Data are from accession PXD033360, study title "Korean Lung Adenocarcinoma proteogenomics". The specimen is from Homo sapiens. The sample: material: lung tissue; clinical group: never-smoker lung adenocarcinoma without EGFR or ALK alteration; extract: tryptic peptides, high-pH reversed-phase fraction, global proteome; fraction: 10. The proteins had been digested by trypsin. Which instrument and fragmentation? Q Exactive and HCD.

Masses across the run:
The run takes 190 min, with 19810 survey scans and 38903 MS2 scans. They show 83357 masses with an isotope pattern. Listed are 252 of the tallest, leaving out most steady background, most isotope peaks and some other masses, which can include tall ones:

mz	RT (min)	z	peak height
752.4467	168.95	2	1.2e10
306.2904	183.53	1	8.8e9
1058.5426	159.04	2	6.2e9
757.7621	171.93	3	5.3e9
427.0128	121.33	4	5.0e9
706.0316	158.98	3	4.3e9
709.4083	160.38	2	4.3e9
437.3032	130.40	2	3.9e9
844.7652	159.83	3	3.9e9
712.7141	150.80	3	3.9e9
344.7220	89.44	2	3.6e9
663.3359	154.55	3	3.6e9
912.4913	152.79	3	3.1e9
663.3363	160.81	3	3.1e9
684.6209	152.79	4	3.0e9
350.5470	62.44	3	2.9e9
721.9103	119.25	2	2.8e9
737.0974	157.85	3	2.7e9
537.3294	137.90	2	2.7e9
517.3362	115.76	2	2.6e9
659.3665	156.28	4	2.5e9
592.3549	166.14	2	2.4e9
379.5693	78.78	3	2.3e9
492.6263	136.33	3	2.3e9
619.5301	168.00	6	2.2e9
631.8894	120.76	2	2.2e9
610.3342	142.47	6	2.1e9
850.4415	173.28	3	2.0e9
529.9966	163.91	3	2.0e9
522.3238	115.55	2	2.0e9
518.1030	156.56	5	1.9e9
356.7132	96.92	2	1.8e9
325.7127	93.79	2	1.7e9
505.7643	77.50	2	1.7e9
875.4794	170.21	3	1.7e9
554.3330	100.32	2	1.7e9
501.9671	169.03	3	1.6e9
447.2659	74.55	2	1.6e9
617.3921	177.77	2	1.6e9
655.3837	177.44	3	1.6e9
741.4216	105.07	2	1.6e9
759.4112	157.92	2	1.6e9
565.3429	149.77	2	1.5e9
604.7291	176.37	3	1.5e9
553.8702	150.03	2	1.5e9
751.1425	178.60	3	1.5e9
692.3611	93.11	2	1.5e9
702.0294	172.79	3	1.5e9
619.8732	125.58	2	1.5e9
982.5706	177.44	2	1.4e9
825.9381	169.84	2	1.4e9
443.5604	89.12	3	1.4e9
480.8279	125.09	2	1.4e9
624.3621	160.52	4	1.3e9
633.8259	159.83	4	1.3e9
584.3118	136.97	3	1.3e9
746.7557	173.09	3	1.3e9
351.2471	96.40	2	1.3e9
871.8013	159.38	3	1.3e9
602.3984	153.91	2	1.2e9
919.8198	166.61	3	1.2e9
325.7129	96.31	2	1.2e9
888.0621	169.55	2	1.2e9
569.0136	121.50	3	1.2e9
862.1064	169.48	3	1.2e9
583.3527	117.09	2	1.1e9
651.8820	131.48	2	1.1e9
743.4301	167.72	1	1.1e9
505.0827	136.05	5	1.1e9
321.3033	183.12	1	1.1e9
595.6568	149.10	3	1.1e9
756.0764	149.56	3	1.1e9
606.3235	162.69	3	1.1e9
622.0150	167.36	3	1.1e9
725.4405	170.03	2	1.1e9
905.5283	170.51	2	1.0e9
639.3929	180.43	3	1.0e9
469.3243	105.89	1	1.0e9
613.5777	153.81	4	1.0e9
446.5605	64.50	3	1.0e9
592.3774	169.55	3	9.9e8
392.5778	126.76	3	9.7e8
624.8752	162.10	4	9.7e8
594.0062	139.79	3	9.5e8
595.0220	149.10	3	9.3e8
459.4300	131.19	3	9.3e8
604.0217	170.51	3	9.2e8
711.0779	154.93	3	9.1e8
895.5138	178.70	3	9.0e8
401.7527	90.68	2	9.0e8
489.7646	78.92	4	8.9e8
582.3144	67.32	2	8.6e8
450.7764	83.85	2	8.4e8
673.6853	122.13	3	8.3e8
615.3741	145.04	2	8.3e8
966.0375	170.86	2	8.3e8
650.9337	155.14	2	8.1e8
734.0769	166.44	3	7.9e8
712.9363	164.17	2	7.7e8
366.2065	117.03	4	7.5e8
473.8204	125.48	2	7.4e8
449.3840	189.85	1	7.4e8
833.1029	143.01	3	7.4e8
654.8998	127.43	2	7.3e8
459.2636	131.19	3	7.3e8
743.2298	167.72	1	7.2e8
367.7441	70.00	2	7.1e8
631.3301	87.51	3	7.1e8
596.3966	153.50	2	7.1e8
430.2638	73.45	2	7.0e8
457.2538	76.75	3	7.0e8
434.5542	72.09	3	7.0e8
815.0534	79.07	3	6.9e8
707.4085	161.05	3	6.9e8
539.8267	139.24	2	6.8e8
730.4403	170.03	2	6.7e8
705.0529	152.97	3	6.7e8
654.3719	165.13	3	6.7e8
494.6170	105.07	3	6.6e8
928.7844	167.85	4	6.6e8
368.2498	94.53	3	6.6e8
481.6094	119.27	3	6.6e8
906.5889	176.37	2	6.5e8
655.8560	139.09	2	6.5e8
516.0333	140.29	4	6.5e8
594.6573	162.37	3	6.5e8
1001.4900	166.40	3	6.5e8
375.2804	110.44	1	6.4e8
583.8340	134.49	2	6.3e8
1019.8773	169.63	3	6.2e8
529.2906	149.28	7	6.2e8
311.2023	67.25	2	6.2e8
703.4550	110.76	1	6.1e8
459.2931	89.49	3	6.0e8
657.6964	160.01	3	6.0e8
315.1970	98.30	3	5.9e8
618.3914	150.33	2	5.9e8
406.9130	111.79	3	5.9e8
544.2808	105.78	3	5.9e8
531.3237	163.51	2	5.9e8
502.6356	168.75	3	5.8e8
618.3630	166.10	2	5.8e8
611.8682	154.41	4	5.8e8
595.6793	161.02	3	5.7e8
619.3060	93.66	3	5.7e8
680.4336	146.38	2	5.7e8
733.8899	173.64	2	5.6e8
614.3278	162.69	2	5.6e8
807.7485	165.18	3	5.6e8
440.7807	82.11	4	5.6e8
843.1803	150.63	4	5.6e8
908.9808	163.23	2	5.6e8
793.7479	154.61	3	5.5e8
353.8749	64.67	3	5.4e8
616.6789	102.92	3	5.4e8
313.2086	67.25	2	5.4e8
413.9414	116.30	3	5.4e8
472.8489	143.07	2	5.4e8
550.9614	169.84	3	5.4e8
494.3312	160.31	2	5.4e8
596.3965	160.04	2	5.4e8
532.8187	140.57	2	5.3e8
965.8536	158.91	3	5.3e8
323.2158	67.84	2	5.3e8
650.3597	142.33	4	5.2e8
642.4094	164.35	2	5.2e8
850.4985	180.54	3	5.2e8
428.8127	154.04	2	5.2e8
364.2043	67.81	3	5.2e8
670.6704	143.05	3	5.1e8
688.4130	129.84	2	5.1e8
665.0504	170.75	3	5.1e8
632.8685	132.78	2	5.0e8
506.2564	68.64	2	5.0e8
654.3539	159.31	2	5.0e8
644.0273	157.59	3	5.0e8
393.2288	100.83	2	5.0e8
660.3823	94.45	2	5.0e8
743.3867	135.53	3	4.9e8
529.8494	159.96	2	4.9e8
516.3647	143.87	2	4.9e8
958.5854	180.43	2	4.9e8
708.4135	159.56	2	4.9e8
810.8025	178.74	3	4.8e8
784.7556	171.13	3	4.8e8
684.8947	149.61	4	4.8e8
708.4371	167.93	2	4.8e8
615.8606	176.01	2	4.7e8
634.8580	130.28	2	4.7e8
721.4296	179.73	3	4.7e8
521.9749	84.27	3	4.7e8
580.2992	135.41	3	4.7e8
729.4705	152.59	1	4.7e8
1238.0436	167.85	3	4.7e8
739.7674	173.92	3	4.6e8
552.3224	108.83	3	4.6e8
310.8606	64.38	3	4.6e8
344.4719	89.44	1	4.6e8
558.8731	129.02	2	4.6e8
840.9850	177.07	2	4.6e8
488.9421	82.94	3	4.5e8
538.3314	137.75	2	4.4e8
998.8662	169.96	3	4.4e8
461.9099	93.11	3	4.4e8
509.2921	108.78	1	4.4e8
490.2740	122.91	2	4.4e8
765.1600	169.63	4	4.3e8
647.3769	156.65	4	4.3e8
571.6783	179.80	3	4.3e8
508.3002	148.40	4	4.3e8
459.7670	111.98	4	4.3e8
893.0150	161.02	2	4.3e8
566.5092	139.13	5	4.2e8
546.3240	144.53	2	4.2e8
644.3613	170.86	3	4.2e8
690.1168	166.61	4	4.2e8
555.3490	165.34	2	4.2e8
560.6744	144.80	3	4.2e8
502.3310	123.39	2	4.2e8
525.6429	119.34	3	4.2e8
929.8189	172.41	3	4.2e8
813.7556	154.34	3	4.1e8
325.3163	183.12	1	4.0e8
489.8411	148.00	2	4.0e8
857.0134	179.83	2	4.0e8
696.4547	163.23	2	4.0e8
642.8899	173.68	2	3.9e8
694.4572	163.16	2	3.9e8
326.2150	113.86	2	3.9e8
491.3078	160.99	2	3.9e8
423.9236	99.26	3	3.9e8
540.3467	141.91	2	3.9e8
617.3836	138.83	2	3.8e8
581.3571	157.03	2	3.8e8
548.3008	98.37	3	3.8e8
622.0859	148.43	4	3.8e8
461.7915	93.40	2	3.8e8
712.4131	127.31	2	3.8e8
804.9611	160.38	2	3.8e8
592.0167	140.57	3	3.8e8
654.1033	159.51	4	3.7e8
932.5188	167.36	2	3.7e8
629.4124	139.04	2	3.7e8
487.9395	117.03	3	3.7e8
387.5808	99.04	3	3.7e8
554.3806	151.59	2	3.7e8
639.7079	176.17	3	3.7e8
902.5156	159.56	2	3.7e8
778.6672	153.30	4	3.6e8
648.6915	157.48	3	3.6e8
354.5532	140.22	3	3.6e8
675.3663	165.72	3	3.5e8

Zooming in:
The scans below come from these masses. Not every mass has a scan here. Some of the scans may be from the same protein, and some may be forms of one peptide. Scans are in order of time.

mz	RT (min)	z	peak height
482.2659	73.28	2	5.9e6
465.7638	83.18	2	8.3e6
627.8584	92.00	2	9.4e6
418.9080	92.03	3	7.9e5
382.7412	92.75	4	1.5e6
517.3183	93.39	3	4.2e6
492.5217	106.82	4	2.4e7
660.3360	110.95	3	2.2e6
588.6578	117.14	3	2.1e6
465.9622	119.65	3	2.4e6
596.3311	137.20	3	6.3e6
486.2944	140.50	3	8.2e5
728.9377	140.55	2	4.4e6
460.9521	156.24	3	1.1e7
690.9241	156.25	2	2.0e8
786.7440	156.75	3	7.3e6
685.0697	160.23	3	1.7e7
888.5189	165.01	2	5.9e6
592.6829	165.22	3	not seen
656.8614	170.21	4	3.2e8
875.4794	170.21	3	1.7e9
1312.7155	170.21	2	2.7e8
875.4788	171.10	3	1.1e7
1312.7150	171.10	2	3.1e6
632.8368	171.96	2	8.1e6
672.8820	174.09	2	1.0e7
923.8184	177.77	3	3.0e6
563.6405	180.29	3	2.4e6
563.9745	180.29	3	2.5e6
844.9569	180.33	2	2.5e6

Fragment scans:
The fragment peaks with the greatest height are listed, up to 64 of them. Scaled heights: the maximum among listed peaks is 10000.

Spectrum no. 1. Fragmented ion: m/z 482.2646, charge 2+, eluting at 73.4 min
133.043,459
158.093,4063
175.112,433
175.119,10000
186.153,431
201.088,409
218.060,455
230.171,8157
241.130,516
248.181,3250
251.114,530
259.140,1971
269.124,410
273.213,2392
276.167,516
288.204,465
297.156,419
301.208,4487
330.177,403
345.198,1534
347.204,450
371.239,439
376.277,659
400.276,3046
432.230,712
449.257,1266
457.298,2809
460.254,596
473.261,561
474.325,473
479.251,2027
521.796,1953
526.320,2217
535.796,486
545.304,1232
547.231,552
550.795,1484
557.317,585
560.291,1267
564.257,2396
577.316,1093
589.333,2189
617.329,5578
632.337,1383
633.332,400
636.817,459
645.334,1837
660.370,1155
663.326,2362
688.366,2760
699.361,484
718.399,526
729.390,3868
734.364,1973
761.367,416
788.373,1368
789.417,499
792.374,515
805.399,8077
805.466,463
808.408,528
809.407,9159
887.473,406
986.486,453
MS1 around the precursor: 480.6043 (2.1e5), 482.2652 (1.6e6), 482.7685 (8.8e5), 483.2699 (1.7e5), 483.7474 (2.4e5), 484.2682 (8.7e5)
Best hit: (tmt)-AVGC(cam)ATR
Probability: 99%
Runners-up: nothing close
Protein: Transketolase (TKT, P29401)
What each peak is: y1 175.119; cleaved tag 230.171; b4 617.329; b1 301.208; y1-NH3 158.093; b2 400.276; b3 457.298; b5 688.366; y5 564.257; a1 273.213; y6 663.326; a4 589.333; y2-NH3 259.140; a5 660.370; parent-H2O(2+) 473.261; y5-NH3 547.231; y2 276.167; b6 789.417; imm(C(cam)) 133.043; y3 347.204; y3-NH3 330.177

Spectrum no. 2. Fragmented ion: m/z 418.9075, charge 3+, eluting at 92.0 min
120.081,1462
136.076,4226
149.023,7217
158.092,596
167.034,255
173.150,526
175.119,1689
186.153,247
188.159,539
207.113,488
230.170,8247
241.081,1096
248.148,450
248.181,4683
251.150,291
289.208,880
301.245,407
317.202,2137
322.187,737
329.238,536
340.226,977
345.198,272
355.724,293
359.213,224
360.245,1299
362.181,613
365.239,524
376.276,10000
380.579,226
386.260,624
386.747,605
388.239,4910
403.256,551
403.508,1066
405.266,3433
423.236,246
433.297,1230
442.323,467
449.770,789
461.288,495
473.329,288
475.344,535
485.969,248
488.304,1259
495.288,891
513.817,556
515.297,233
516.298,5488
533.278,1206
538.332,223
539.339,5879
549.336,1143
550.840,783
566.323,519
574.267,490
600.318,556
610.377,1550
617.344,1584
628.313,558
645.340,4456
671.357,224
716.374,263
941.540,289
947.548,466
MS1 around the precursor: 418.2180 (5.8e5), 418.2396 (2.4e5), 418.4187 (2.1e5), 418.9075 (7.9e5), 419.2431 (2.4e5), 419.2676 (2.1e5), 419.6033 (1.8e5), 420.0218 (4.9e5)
Best hit: (tmt)-SAQEAYK(tmt)
Probability: 99%
Runners-up: nothing close
Protein: ATP-dependent RNA helicase DDX18 (DDX18, Q9NVP1)
What each peak is: y1 376.276; cleaved tag 230.170; y2 539.339; b3 516.298; b2 388.239; b4 645.340; imm(Y) 136.076; b1 317.202; a4 617.344; y3 610.377; a2 360.245; a3 488.304; a1 289.208; b4-NH3 628.313; b5 716.374

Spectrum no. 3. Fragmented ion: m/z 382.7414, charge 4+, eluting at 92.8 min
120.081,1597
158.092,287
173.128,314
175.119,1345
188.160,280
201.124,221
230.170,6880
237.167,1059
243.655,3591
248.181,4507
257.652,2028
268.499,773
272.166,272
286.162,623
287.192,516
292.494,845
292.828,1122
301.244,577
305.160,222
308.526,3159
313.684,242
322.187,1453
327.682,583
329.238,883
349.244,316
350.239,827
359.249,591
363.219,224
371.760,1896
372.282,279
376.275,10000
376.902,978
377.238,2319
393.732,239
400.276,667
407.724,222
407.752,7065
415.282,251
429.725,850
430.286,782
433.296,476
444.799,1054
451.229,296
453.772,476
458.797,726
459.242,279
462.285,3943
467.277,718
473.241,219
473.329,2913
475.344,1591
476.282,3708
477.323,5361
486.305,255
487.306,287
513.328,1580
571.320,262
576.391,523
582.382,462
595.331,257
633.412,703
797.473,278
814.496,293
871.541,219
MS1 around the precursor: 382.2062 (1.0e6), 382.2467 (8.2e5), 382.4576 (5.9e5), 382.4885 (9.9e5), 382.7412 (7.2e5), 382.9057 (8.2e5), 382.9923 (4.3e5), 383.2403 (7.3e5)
Best hit: (tmt)-VTIRDHVTK(tmt) picked at isotope +1
Probability: 99%
Runners-up: nothing close
Protein: Centrosomal protein of 170 kDa (CEP170, Q5SW79)
What each peak is: y1 376.275; b5(2+) 407.752; cleaved tag 230.170; y2 477.323; b6(2+) 476.282; b1 329.238; b4(2+) 350.239; b2 430.286; b6-H2O(2+) 467.277; y1-NH3 359.249; a1 301.244; y3 576.391; b5 814.496; b5-NH3 797.473

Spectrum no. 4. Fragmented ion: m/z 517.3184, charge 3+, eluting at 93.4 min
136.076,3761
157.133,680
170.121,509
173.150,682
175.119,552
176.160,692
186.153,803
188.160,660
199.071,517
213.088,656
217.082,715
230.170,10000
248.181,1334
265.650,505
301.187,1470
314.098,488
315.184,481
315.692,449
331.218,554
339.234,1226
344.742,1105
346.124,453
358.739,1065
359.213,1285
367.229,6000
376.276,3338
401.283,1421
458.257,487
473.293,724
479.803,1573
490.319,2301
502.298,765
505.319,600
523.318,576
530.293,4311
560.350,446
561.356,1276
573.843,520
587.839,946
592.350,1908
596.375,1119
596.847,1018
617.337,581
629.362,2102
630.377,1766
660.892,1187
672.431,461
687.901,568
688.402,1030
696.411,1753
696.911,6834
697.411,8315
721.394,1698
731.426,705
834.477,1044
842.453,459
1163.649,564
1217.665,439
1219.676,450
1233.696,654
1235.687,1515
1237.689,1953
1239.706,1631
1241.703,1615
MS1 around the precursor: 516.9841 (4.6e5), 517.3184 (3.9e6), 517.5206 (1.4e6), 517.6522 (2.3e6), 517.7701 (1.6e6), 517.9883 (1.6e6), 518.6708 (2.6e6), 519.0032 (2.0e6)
Best hit: (tmt)-EK(tmt)LESEK(tmt)
Probability: 65%
Runners-up: (tmt)-EK(tmt)IESEK(tmt) (confidence 35%)
Protein: UV excision repair protein RAD23 homolog B (RAD23B, P54727) (or a close relative)
What each peak is (first sequence): cleaved tag 230.170; y1 376.276; y3 592.350; y4 721.394; b4(2+) 479.803; b1 359.213; y6(2+) 596.375; b2(2+) 358.739; y5 834.477; b6(2+) 587.839; y2 505.319; b5(2+) 523.318; a1 331.218

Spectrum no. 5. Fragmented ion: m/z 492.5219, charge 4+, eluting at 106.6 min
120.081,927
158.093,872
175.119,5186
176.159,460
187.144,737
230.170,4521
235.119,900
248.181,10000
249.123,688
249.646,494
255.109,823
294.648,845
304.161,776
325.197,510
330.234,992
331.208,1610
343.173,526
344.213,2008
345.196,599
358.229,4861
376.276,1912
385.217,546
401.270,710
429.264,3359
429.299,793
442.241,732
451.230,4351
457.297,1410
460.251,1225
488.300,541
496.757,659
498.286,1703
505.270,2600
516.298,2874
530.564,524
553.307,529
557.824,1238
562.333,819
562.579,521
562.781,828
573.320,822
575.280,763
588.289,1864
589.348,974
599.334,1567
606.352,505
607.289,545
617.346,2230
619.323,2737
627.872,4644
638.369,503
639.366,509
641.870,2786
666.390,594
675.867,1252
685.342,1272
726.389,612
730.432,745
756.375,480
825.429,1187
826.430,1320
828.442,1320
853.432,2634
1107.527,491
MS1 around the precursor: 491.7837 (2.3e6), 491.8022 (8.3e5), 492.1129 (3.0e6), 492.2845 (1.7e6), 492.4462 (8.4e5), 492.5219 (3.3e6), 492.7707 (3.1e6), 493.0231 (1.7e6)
Best hit: (tmt)-QASTLIDRPAPHFER
Probability: 99%
Runners-up: nothing close
Protein: Band 4.1-like protein 2 (EPB41L2, O43491)
What each peak is: y1 175.119; b1 358.229; cleaved tag 230.170; y3 451.230; b2 429.264; b3 516.298; b10(2+) 641.870; y10(2+) 619.323; y7 853.432; y8(2+) 505.270; b4 617.346; y4 588.289; b3-H2O 498.286; b4-H2O 599.334; y5 685.342; y11(2+) 675.867; b8(2+) 557.824; a1 330.234; a4 589.348; imm(F) 120.081; internal PH 235.119; y1-NH3 158.093; y4(2+) 294.648; y9(2+) 562.781; y2 304.161; b5 730.432; a2 401.270; y8-NH3(2+) 496.757; y12(2+) 726.389; internal IDR 385.217; a3 488.300; y5(2+) 343.173; internal RPA 325.197; b9(2+) 606.352; y9-NH3 1107.527; y6 756.375

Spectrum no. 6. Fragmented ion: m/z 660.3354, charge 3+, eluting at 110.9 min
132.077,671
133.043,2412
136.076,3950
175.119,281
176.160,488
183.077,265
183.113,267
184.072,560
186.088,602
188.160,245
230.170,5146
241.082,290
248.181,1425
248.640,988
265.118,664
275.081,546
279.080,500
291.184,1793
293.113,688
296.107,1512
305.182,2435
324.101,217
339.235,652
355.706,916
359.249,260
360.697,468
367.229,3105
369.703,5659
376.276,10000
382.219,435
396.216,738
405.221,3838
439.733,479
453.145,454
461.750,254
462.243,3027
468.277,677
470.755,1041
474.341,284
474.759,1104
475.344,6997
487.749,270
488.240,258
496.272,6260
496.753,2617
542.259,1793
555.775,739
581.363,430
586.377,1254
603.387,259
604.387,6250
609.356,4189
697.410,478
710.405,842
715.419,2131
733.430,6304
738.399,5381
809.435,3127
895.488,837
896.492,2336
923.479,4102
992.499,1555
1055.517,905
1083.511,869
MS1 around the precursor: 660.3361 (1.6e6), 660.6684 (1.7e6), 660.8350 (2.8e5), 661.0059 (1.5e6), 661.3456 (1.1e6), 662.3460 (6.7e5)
Best hit: (tmt)-HELQ(deam)ANC(cam)YEEVK(tmt)
Probability: 99%
Runners-up: nothing close
Protein: Cofilin-1 (CFL1, P23528)
What each peak is: y1 376.276; y2 475.344; y4 733.430; b2 496.272; y3 604.387; b4(2+) 369.703; b4 738.399; cleaved tag 230.170; b3 609.356; b6 923.479; imm(Y) 136.076; b5(2+) 405.221; b5 809.435; b1 367.229; b6(2+) 462.243; b3(2+) 305.182; imm(C(cam)) 133.043; y5 896.492; y4-H2O 715.419; b7(2+) 542.259; internal C(cam)Y-CO 296.107; y3-H2O 586.377; b2(2+) 248.640; a7 1055.517; b7 1083.511; a4 710.405; a6 895.488; b5-H2O(2+) 396.216; internal YE 293.113; a2 468.277; internal YE-CO 265.118; a1 339.235; internal AN 186.088; internal NC(cam) 275.081; b4-H2O(2+) 360.697; internal C(cam)YE 453.145; a3 581.363; y1-NH3 359.249; internal C(cam)Y 324.101

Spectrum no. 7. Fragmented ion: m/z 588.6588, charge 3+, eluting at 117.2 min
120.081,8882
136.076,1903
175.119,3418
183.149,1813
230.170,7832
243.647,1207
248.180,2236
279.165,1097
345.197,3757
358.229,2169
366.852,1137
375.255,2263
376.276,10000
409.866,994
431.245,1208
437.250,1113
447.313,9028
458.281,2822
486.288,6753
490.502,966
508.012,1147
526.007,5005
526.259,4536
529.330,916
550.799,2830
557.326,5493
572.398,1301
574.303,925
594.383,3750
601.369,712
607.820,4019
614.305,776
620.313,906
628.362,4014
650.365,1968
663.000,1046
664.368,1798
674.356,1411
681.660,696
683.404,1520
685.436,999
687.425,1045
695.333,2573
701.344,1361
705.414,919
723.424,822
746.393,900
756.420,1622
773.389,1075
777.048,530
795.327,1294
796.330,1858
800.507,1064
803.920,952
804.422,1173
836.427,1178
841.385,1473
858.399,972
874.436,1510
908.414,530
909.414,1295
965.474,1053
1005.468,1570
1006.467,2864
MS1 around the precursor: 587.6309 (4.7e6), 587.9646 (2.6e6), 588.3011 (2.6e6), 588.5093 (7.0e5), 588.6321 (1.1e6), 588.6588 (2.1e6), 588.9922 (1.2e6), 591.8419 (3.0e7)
Best hit: (tmt)-NSLRVEGDNIYVR
Probability: 90%
Runners-up: nothing close
Protein: Band 4.1-like protein 2 (EPB41L2, O43491)
What each peak is: cleaved tag 230.170; b9(2+) 607.820; y1 175.119; b8(2+) 550.799; imm(Y) 136.076; b4-NH3 683.404; b2 431.245; y7 836.427; y3 437.250; y8 965.474
Further peaks fit a co-eluting peptide: (tmt)-QQAAQPLGERDGDF (3+, m/z 587.63): b2 486.288; b3 557.326; b4 628.362; b5 756.420; y7 795.327; y8 908.414; y9 1005.468

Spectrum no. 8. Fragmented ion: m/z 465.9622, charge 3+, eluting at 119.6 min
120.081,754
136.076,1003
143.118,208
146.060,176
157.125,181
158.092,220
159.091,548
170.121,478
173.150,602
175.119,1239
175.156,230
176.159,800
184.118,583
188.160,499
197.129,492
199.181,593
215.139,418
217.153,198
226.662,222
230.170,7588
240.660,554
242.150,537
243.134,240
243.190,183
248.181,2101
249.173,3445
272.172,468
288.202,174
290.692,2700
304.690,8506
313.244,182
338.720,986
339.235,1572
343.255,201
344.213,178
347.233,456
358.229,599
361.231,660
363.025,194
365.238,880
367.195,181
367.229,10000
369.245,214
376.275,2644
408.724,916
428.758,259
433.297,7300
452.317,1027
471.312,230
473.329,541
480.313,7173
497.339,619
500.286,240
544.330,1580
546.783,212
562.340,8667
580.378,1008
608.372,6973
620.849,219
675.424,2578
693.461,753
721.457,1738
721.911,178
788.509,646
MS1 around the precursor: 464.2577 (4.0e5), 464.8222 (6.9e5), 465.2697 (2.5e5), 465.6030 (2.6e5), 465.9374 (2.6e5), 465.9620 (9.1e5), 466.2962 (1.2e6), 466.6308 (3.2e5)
Best hit: (tmt)-HLQLIEGK(tmt)
Probability: 99%
Runners-up: nothing close
Protein: Band 4.1-like protein 2 (EPB41L2, O43491)
What each peak is: b1 367.229; y3 562.340; b3(2+) 304.690; cleaved tag 230.170; y2 433.297; b2 480.313; b3 608.372; y1 376.275; y4 675.424; b4 721.457; y3-H2O 544.330; a1 339.235; a2 452.317; a3 580.378; a4 693.461; b4(2+) 361.231; y5 788.509; b1(2+) 184.118; b2(2+) 240.660; internal LQ 242.150; internal IE-CO 215.139; internal IE 243.134; y2(2+) 217.153

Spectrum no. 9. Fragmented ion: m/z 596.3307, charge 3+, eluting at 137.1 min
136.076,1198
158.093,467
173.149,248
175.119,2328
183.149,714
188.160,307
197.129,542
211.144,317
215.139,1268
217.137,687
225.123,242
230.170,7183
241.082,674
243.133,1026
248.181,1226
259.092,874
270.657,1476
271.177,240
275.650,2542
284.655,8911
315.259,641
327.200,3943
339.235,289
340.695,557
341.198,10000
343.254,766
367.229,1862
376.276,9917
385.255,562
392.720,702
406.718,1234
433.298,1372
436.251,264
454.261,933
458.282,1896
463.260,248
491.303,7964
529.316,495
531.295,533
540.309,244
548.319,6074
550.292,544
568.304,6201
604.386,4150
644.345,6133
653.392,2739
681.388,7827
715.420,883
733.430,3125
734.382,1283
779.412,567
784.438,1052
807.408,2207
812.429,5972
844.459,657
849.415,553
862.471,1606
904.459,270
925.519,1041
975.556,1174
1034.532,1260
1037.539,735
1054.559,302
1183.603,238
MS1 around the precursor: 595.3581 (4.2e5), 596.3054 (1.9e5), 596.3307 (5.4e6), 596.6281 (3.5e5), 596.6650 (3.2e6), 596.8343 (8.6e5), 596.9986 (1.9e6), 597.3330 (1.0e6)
Best hit: (tmt)-HSNLMLEELDK(tmt)
Probability: 99%
Runners-up: nothing close
Protein: Band 4.1-like protein 2 (EPB41L2, O43491)
What each peak is: b4(2+) 341.198; y1 376.276; b3(2+) 284.655; y2 491.303; b4 681.388; cleaved tag 230.170; b3 568.304; b5 812.429; y3 604.386; y4 733.430; a4 653.392; b3-H2O(2+) 275.650; b1 367.229; y5 862.471; internal LE-CO 215.139; b5(2+) 406.718; y6 975.556; a5 784.438; b6 925.519; internal LE 243.133; b2 454.261; y4-H2O 715.420; internal EE 259.092; internal EE-H2O 241.082; y5-H2O 844.459; b3-H2O 550.292; b7 1054.559; a1 339.235; b2-H2O 436.251; b6(2+) 463.260; a3 540.309; internal LE-H2O 225.123; b8 1183.603

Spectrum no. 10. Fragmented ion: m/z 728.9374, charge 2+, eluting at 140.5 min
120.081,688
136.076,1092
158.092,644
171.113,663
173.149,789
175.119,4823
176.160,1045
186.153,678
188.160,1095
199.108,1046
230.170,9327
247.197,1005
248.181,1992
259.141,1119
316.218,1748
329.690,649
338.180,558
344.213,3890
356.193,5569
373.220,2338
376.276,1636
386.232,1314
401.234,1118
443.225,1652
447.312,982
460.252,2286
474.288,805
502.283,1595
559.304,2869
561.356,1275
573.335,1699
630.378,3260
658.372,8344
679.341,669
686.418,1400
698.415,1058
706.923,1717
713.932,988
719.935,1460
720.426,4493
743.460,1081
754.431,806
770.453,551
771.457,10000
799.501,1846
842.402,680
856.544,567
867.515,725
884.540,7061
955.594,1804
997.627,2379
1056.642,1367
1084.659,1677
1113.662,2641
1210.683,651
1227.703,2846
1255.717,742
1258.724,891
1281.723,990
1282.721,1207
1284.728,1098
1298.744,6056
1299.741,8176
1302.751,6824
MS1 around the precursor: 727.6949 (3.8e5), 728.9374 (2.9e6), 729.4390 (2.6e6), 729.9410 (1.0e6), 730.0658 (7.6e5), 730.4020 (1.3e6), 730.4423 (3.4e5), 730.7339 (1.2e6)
Best hit: (tmt)-NGTGVLILSPTR
Probability: 99%
Runners-up: nothing close
Protein: ATP-dependent RNA helicase DDX18 (DDX18, Q9NVP1)
What each peak is: b6 771.457; cleaved tag 230.170; b5 658.372; b7 884.540; y3-NH3 356.193; y1 175.119; parent-NH3(2+) 720.426; b1 344.213; a5 630.378; b4 559.304; y11 1113.662; b8 997.627; y3 373.220; y4 460.252; y7 799.501; y9 955.594; a1 316.218; y5 573.335; b9 1084.659; y4-NH3 443.225; b3 502.283; parent-H2O(2+) 719.935; y6 686.418; y10 1056.642; y2-NH3 259.141; b2 401.234; a6 743.460; internal PT 199.108; b6-NH3 754.431; a3 474.288; b7-NH3 867.515; internal PT-CO 171.113; y1-NH3 158.092; a7 856.544

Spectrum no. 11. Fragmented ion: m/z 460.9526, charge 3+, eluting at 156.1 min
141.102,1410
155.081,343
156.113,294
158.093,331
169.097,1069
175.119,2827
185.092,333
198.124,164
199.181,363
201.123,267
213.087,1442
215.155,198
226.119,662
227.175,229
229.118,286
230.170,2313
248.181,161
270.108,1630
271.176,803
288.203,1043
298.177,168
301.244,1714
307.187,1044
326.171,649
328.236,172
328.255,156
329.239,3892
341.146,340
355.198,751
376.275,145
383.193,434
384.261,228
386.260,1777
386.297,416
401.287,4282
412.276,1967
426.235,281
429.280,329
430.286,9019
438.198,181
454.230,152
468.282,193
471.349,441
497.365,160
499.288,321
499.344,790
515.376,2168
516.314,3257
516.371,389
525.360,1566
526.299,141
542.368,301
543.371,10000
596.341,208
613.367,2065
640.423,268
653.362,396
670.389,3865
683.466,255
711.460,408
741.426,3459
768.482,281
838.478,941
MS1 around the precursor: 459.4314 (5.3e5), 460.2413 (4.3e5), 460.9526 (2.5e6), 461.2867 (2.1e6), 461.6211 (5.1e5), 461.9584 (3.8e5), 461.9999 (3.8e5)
Best hit: (tmt)-VTLPAGPDILR
Probability: 99%
Runners-up: nothing close
Protein: Protein MAL2 (MAL2, Q969L2)
What each peak is: b3 543.371; b2 430.286; y3 401.287; b1 329.239; y6 670.389; y7 741.426; y4 516.314; y1 175.119; cleaved tag 230.170; a3 515.376; y5 613.367; b2-H2O 412.276; a1 301.244; internal GPD 270.108; b3-H2O 525.360; internal PD 213.087; internal PA-CO 141.102; internal PA 169.097; y5(2+) 307.187; y2 288.203; y8 838.478; y2-NH3 271.176; internal PAG 226.119; internal PDI 326.171; internal GPDI 383.193; b5 711.460; y6-NH3 653.362; internal IL-CO 199.181; internal GP 155.081; internal AGPD 341.146; internal PD-CO 185.092; y1-NH3 158.093; y4-NH3 499.288; internal DI 229.118; b6 768.482; b4 640.423; internal DI-CO 201.123; a5 683.466; internal IL 227.175; y3-NH3 384.261; y5-NH3 596.341; internal PAGPD 438.198

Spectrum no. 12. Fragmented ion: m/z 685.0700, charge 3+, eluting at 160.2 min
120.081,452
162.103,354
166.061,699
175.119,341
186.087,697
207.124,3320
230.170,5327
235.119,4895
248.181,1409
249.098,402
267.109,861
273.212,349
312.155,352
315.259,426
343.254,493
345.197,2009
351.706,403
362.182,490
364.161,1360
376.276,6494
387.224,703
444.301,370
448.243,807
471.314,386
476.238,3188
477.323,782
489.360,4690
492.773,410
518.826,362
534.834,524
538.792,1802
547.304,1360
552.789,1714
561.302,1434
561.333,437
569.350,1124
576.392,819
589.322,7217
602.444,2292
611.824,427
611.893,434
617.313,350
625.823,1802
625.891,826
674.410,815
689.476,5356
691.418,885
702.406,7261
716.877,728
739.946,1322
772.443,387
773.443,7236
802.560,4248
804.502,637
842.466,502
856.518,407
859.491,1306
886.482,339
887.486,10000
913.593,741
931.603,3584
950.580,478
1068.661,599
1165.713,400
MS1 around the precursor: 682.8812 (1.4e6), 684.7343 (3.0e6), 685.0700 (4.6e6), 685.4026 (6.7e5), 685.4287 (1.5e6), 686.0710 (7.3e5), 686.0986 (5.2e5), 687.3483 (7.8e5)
Best hit: no confident match

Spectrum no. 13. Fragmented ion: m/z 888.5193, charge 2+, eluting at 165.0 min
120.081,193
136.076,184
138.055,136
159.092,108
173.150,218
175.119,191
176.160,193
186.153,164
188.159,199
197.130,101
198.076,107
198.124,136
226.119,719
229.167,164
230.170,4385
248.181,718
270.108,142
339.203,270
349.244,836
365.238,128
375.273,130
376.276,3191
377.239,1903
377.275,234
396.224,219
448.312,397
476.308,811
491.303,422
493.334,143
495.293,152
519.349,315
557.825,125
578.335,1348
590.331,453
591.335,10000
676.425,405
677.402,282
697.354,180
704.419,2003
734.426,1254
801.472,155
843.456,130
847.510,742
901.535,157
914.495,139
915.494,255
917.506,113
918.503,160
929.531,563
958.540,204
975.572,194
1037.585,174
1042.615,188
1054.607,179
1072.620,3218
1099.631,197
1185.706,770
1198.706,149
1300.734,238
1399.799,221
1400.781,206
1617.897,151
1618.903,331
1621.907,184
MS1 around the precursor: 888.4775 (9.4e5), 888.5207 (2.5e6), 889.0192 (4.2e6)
Best hit: (tmt)-FVDIPQLGVSDK(tmt)
Probability: 99%
Runners-up: nothing close
Protein: Cordon-bleu protein-like 1 (COBLL1, Q53SF7)
What each peak is: b3 591.335; cleaved tag 230.170; y8 1072.620; y1 376.276; b4 704.419; b1 377.239; y3 578.335; y5 734.426; a1 349.244; b2 476.308; y9 1185.706; y6 847.510; internal PQ 226.119; b6 929.531; y2 491.303; a4 676.425; a2 448.312; y4 677.402; internal IPQ 339.203; y10 1300.734; y11 1399.799; internal PQLG 396.224; y7-NH3 958.540; b8 1099.631; y7 975.572; imm(F) 120.081; b7 1042.615; y8-H2O 1054.607; a6 901.535; b5 801.472; internal PQLGV 495.293; b9 1198.706; internal PQ-CO 198.124

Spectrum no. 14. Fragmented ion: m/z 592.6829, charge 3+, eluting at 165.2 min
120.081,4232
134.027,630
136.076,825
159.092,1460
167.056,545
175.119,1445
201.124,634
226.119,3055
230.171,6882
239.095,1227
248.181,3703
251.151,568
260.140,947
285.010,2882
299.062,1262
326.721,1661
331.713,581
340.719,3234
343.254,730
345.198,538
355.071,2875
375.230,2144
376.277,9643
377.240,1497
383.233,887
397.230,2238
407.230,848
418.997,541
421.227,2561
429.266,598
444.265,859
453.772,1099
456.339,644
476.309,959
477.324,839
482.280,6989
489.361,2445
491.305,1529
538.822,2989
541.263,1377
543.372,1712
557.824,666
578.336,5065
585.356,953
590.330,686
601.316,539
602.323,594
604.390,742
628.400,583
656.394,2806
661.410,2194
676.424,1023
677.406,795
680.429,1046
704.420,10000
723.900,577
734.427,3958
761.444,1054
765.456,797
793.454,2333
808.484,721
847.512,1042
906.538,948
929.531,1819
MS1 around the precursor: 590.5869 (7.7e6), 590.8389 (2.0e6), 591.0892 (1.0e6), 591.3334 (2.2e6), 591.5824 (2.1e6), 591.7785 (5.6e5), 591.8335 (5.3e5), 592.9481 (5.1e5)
Same neutral mass as scan 13, at another charge and at about the same time. Recurring here: scan 13's b4, b6, y1, y2, y3, y4, y5 and y6.
Best hit: (tmt)-FVDIPQLGVSDK(tmt)
Probability: 99%
Runners-up: nothing close
Protein: Cordon-bleu protein-like 1 (COBLL1, Q53SF7)
What each peak is: b4 704.420; y1 376.277; cleaved tag 230.171; y3 578.336; imm(F) 120.081; y5 734.427; b6 929.531; y2 491.305; b1 377.240; y6 847.512; a4 676.424; b2 476.309; y4 677.406

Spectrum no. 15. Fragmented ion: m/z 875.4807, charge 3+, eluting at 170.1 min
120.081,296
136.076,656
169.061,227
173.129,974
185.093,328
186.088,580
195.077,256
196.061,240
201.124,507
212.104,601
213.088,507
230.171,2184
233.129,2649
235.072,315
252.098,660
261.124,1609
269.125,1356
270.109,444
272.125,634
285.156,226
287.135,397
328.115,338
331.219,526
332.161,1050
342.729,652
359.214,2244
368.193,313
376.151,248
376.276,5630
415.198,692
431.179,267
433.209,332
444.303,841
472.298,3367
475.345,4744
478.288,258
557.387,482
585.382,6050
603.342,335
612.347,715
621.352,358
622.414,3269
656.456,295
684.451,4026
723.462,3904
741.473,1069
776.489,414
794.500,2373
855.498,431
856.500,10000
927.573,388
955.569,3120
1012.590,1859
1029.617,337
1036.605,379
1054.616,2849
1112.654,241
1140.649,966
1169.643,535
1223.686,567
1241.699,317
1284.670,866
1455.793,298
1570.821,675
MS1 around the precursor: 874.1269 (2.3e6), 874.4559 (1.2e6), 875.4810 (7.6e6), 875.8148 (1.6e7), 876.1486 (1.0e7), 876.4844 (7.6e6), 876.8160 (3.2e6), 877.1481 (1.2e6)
Best hit: (tmt)-EILVGDVGQTVDDPYATFVK(tmt)
Probability: 99%
Runners-up: nothing close
Protein: Cofilin-1 (CFL1, P23528)
What each peak is: b6 856.500; b3 585.382; y1 376.276; y2 475.345; b4 684.451; y4 723.462; b2 472.298; y3 622.414; b7 955.569; y7 1054.616; internal PY-CO 233.129; y5 794.500; b1 359.214; cleaved tag 230.171; b8 1012.590; internal PY 261.124; internal GQT-H2O 269.125; b5 741.473; internal PYA 332.161; internal TV-CO 173.129; b9 1140.649; y9 1284.670; a2 444.303; b13 1570.821; imm(Y) 136.076; internal VGD 272.125; internal GQ 186.088; b10-H2O 1223.686; y8 1169.643; a1 331.219; internal TV 201.124; internal DP 213.088; a3 557.387; y5-H2O 776.489; internal GQT 287.135; a7 927.573; y7-H2O 1036.605; internal DDP 328.115; internal PYAT 433.209; internal DP-CO 185.093; b10 1241.699; b12 1455.793; imm(F) 120.081; a4 656.456; internal TVDD 431.179; internal DPY 376.151; a9 1112.654; internal VGQ 285.156

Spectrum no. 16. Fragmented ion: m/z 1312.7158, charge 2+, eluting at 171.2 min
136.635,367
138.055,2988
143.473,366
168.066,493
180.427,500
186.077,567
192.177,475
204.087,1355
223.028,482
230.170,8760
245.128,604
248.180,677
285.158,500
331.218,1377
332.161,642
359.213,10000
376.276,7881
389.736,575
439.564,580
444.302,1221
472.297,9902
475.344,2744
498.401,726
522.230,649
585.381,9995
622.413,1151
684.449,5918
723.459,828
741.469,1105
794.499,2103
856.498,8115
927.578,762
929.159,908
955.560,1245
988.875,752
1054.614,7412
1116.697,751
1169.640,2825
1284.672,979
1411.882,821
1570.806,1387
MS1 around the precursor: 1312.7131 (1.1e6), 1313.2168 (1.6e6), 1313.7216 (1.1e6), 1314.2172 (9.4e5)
The same neutral mass as scan 15, at another charge. The peaks in common include scan 15's y1, y2, y3, y4, y5, y7, y8 and y9.
Best hit: (tmt)-EILVGDVGQTVDDPYATFVK(tmt)
Probability: 99%
Runners-up: nothing close
Protein: Cofilin-1 (CFL1, P23528)
What each peak is: b1 359.213; b3 585.381; b2 472.297; cleaved tag 230.170; b6 856.498; y1 376.276; y7 1054.614; b4 684.449; y8 1169.640; y2 475.344; y5 794.499; b13 1570.806; a1 331.218; b7 955.560; a2 444.302; y3 622.413; b5 741.469; y9 1284.672; y4 723.459; a7 927.578; internal PYA 332.161; internal VGQ 285.158

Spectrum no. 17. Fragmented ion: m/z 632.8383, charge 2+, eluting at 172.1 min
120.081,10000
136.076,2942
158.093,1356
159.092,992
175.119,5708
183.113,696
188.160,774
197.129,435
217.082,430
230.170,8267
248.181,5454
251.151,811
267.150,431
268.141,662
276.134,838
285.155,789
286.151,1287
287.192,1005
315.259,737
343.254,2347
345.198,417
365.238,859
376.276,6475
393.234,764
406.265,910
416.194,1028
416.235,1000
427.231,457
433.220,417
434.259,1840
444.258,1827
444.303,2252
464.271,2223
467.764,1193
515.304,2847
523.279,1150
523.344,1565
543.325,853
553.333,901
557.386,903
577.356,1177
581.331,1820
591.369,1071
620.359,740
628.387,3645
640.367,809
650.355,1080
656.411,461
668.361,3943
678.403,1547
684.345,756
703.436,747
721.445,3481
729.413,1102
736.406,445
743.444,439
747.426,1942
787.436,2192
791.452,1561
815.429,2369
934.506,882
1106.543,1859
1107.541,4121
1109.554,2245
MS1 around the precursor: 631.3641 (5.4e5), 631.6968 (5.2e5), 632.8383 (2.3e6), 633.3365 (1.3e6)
Best hit: (tmt)-GFFSFFQR
Probability: 99%
Runners-up: nothing close
Protein: Cordon-bleu protein-like 1 (COBLL1, Q53SF7)
What each peak is: imm(F) 120.081; cleaved tag 230.170; y1 175.119; b4 668.361; b5 815.429; a5 787.436; b2 434.259; b3 581.331; y1-NH3 158.093; y2-NH3 286.151; b4-H2O 650.355; b1 287.192; a2 406.265; a3 553.333; a4 640.367; y5 684.345; y3-NH3 433.220
Further peaks fit a co-eluting peptide: (tmt)-DAVLYFSESLVPTAR (3+, m/z 633.01): b2 416.235; y4 444.258; b3 515.304; y5 543.325; b4 628.387; y6 656.411; y7 743.444; b5 791.452

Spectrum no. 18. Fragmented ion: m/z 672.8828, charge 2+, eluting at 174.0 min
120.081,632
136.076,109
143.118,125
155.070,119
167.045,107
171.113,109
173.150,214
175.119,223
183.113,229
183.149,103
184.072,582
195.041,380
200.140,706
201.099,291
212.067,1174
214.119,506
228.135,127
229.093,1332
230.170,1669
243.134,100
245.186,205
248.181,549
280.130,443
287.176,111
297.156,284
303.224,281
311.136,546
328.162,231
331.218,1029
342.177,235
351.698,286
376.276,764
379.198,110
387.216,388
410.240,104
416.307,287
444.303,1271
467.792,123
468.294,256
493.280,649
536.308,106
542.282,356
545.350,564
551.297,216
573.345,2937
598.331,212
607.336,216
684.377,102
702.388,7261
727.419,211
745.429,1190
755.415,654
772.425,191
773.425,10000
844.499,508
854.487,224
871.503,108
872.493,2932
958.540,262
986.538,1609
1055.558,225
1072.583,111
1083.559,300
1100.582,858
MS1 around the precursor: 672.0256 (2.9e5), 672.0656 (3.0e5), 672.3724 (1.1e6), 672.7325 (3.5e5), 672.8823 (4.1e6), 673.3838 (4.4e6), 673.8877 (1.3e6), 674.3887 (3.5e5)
Best hit: unidentified

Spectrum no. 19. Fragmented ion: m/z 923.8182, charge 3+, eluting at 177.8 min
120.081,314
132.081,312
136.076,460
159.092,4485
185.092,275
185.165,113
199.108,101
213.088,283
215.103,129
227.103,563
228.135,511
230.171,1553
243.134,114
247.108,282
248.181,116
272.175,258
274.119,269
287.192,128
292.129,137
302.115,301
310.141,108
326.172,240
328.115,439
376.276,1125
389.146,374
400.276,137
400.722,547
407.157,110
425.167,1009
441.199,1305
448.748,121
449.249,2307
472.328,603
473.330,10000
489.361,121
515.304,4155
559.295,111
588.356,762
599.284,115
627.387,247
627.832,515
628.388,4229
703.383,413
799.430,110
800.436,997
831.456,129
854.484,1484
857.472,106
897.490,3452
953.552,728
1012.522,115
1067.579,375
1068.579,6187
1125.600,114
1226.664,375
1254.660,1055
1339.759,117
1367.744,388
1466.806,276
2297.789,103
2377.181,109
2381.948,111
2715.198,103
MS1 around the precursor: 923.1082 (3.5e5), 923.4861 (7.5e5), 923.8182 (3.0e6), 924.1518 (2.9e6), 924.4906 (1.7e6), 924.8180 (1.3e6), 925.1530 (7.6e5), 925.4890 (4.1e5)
Best hit: (tmt)-GLDIPEVDWIVQYDPPDDPK(tmt)
Probability: 99%
Runners-up: nothing close
Protein: ATP-dependent RNA helicase DDX18 (DDX18, Q9NVP1)
What each peak is: y2 473.330; b8 1068.579; imm(W) 159.092; b4 628.388; b3 515.304; y6 897.490; y6(2+) 449.249; cleaved tag 230.171; b6 854.484; internal PEVD 441.199; y1 376.276; b9 1254.660; internal DPPD 425.167; y5 800.436; y3 588.356; b7 953.552; internal PE 227.103; y5(2+) 400.722; internal VQ 228.135; imm(Y) 136.076; internal PDD 328.115; y4 703.383; b10 1367.744; a9 1226.664; internal DW 302.115; internal DP 213.088; b11 1466.806; internal DP-CO 185.092; internal DW-CO 274.119; internal DIP 326.172; internal QY 292.129; b2 400.276; internal VD 215.103; b1 287.192; y7 1012.522; internal QYD 407.157; internal DPP 310.141; internal PE-CO 199.108

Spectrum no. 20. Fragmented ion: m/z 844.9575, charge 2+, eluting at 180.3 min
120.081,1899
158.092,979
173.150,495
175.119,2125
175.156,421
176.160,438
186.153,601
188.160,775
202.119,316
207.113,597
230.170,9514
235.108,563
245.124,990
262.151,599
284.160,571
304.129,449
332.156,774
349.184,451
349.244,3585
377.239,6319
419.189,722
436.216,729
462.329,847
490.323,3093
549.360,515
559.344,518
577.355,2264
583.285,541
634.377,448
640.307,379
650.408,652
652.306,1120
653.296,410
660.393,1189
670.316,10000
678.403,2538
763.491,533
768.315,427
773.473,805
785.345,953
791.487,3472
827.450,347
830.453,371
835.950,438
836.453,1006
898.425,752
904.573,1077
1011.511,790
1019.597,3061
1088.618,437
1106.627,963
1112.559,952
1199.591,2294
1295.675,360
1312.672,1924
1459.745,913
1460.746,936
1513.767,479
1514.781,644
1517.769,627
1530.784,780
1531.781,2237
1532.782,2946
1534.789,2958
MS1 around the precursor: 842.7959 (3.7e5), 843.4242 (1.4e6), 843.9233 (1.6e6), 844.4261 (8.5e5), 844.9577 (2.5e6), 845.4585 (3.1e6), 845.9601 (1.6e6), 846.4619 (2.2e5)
Best hit: (tmt)-FLSTLLDSFSSSR
Probability: 99%
Runners-up: nothing close
Protein: E3 ubiquitin-protein ligase listerin (LTN1, O94822)
What each peak is: y6 670.316; cleaved tag 230.170; b1 377.239; a1 349.244; b5 791.487; b2 490.323; b7 1019.597; b4 678.403; y11 1199.591; b3 577.355; y1 175.119; y12 1312.672; imm(F) 120.081; b4-H2O 660.393; y6-H2O 652.306; b6 904.573; y2-NH3 245.124; y1-NH3 158.092; b8 1106.627; y7 785.345; y10 1112.559; a2 462.329; b5-H2O 773.473; y9 1011.511; y3-NH3 332.156; y8 898.425; y4 436.216; y4-NH3 419.189; a4 650.408; y2 262.151; internal SF-CO 207.113; internal SF 235.108; y5 583.285; a5 763.491; b3-H2O 559.344; a3 549.360; y3 349.184; parent-H2O(2+) 835.950; b8-H2O 1088.618; y7-NH3 768.315; y6-NH3 653.296

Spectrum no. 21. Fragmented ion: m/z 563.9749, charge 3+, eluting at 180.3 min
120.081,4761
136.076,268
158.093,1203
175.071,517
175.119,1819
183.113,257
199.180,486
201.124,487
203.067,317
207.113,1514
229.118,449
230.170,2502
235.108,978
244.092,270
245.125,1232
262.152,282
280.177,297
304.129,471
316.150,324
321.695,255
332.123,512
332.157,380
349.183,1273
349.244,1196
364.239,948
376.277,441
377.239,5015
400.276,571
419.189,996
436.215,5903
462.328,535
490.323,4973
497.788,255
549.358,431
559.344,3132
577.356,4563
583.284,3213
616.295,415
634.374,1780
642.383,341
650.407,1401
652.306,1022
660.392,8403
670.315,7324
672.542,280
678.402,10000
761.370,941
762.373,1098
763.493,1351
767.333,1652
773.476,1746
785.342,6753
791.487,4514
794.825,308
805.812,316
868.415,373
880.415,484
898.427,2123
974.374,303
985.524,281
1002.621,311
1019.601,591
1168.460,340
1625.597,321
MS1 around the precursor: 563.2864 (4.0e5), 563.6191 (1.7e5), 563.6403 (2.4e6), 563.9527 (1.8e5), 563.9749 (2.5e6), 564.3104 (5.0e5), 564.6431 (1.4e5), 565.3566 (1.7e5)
Best hit: (tmt)-FLSTLLDSFSSSR picked at isotope +1
Probability: 99%
Runners-up: nothing close
Protein: E3 ubiquitin-protein ligase listerin (LTN1, O94822)
What each peak is: b4 678.402; b4-H2O 660.392; y6 670.315; y7 785.342; y4 436.215; b1 377.239; b2 490.323; imm(F) 120.081; b3 577.356; b5 791.487; y5 583.284; b3-H2O 559.344; cleaved tag 230.170; y8 898.427; y1 175.119; b5-H2O 773.476; y7-H2O 767.333; internal SF-CO 207.113; a4 650.407; a5 763.493; y3 349.183; y2-NH3 245.125; y1-NH3 158.093; a1 349.244; y6-H2O 652.306; y4-NH3 419.189; internal SF 235.108; b7 1019.601; a2 462.328; internal SS 175.071; internal LS 201.124; y8-H2O 880.415; internal LD 229.118; a3 549.358; y3-NH3 332.157; internal LDS 316.150; internal DS 203.067; y2 262.152; internal LS-H2O 183.113

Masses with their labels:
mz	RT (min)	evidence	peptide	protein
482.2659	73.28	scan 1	(tmt)-AVGC(cam)ATR	TKT
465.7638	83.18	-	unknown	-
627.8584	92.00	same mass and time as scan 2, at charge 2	(tmt)-SAQEAYK(tmt)	DDX18
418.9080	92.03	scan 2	(tmt)-SAQEAYK(tmt)	DDX18
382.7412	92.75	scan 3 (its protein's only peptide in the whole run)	(tmt)-VTIRDHVTK(tmt) picked at isotope +1	CEP170 (rests on one peptide)
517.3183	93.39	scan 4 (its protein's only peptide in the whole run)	(tmt)-EK(tmt)LESEK(tmt) (I or L uncertain)	RAD23B (or a close relative) (rests on one peptide)
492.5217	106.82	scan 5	(tmt)-QASTLIDRPAPHFER	EPB41L2
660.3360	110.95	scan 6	(tmt)-HELQ(deam)ANC(cam)YEEVK(tmt)	CFL1
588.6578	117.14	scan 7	(tmt)-NSLRVEGDNIYVR	EPB41L2
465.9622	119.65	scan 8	(tmt)-HLQLIEGK(tmt)	EPB41L2
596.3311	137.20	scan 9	(tmt)-HSNLMLEELDK(tmt)	EPB41L2
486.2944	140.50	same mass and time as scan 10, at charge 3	(tmt)-NGTGVLILSPTR	DDX18
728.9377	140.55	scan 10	(tmt)-NGTGVLILSPTR	DDX18
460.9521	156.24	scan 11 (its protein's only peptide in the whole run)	(tmt)-VTLPAGPDILR	MAL2 (rests on one peptide)
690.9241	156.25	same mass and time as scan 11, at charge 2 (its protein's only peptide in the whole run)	(tmt)-VTLPAGPDILR	MAL2 (rests on one peptide)
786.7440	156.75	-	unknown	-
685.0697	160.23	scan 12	unknown	-
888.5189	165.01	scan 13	(tmt)-FVDIPQLGVSDK(tmt)	COBLL1
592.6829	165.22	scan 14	(tmt)-FVDIPQLGVSDK(tmt)	COBLL1
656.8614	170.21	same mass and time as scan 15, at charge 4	(tmt)-EILVGDVGQTVDDPYATFVK(tmt)	CFL1
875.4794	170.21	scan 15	(tmt)-EILVGDVGQTVDDPYATFVK(tmt)	CFL1
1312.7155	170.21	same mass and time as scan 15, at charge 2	(tmt)-EILVGDVGQTVDDPYATFVK(tmt)	CFL1
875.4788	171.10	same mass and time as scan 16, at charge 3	(tmt)-EILVGDVGQTVDDPYATFVK(tmt)	CFL1
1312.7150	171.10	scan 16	(tmt)-EILVGDVGQTVDDPYATFVK(tmt)	CFL1
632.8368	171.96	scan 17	(tmt)-GFFSFFQR	COBLL1
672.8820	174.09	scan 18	unknown	-
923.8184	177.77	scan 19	(tmt)-GLDIPEVDWIVQYDPPDDPK(tmt)	DDX18
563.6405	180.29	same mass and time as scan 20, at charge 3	(tmt)-FLSTLLDSFSSSR	LTN1
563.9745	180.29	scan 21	(tmt)-FLSTLLDSFSSSR picked at isotope +1	LTN1
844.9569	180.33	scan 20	(tmt)-FLSTLLDSFSSSR	LTN1

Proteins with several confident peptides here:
- Scans 2, 10 and 19: 3 peptides of ATP-dependent RNA helicase DDX18 (DDX18, Q9NVP1). These scans cover residues 250-261, 488-507 and 578-584 of its 670 residues.
- Scans 5, 7, 8 and 9: 4 peptides of Band 4.1-like protein 2 (EPB41L2, O43491). These scans cover residues 527-541, 604-611 and 613-636 of its 1005 residues.
- Scans 6, 15 and 16: 2 peptides of Cofilin-1 (CFL1, P23528). These scans cover residues 54-73 and 133-144 of its 166 residues.
- Scans 13, 14 and 17: 2 peptides of Cordon-bleu protein-like 1 (COBLL1, Q53SF7). These scans cover residues 239-246 and 1030-1041 of its 1128 residues.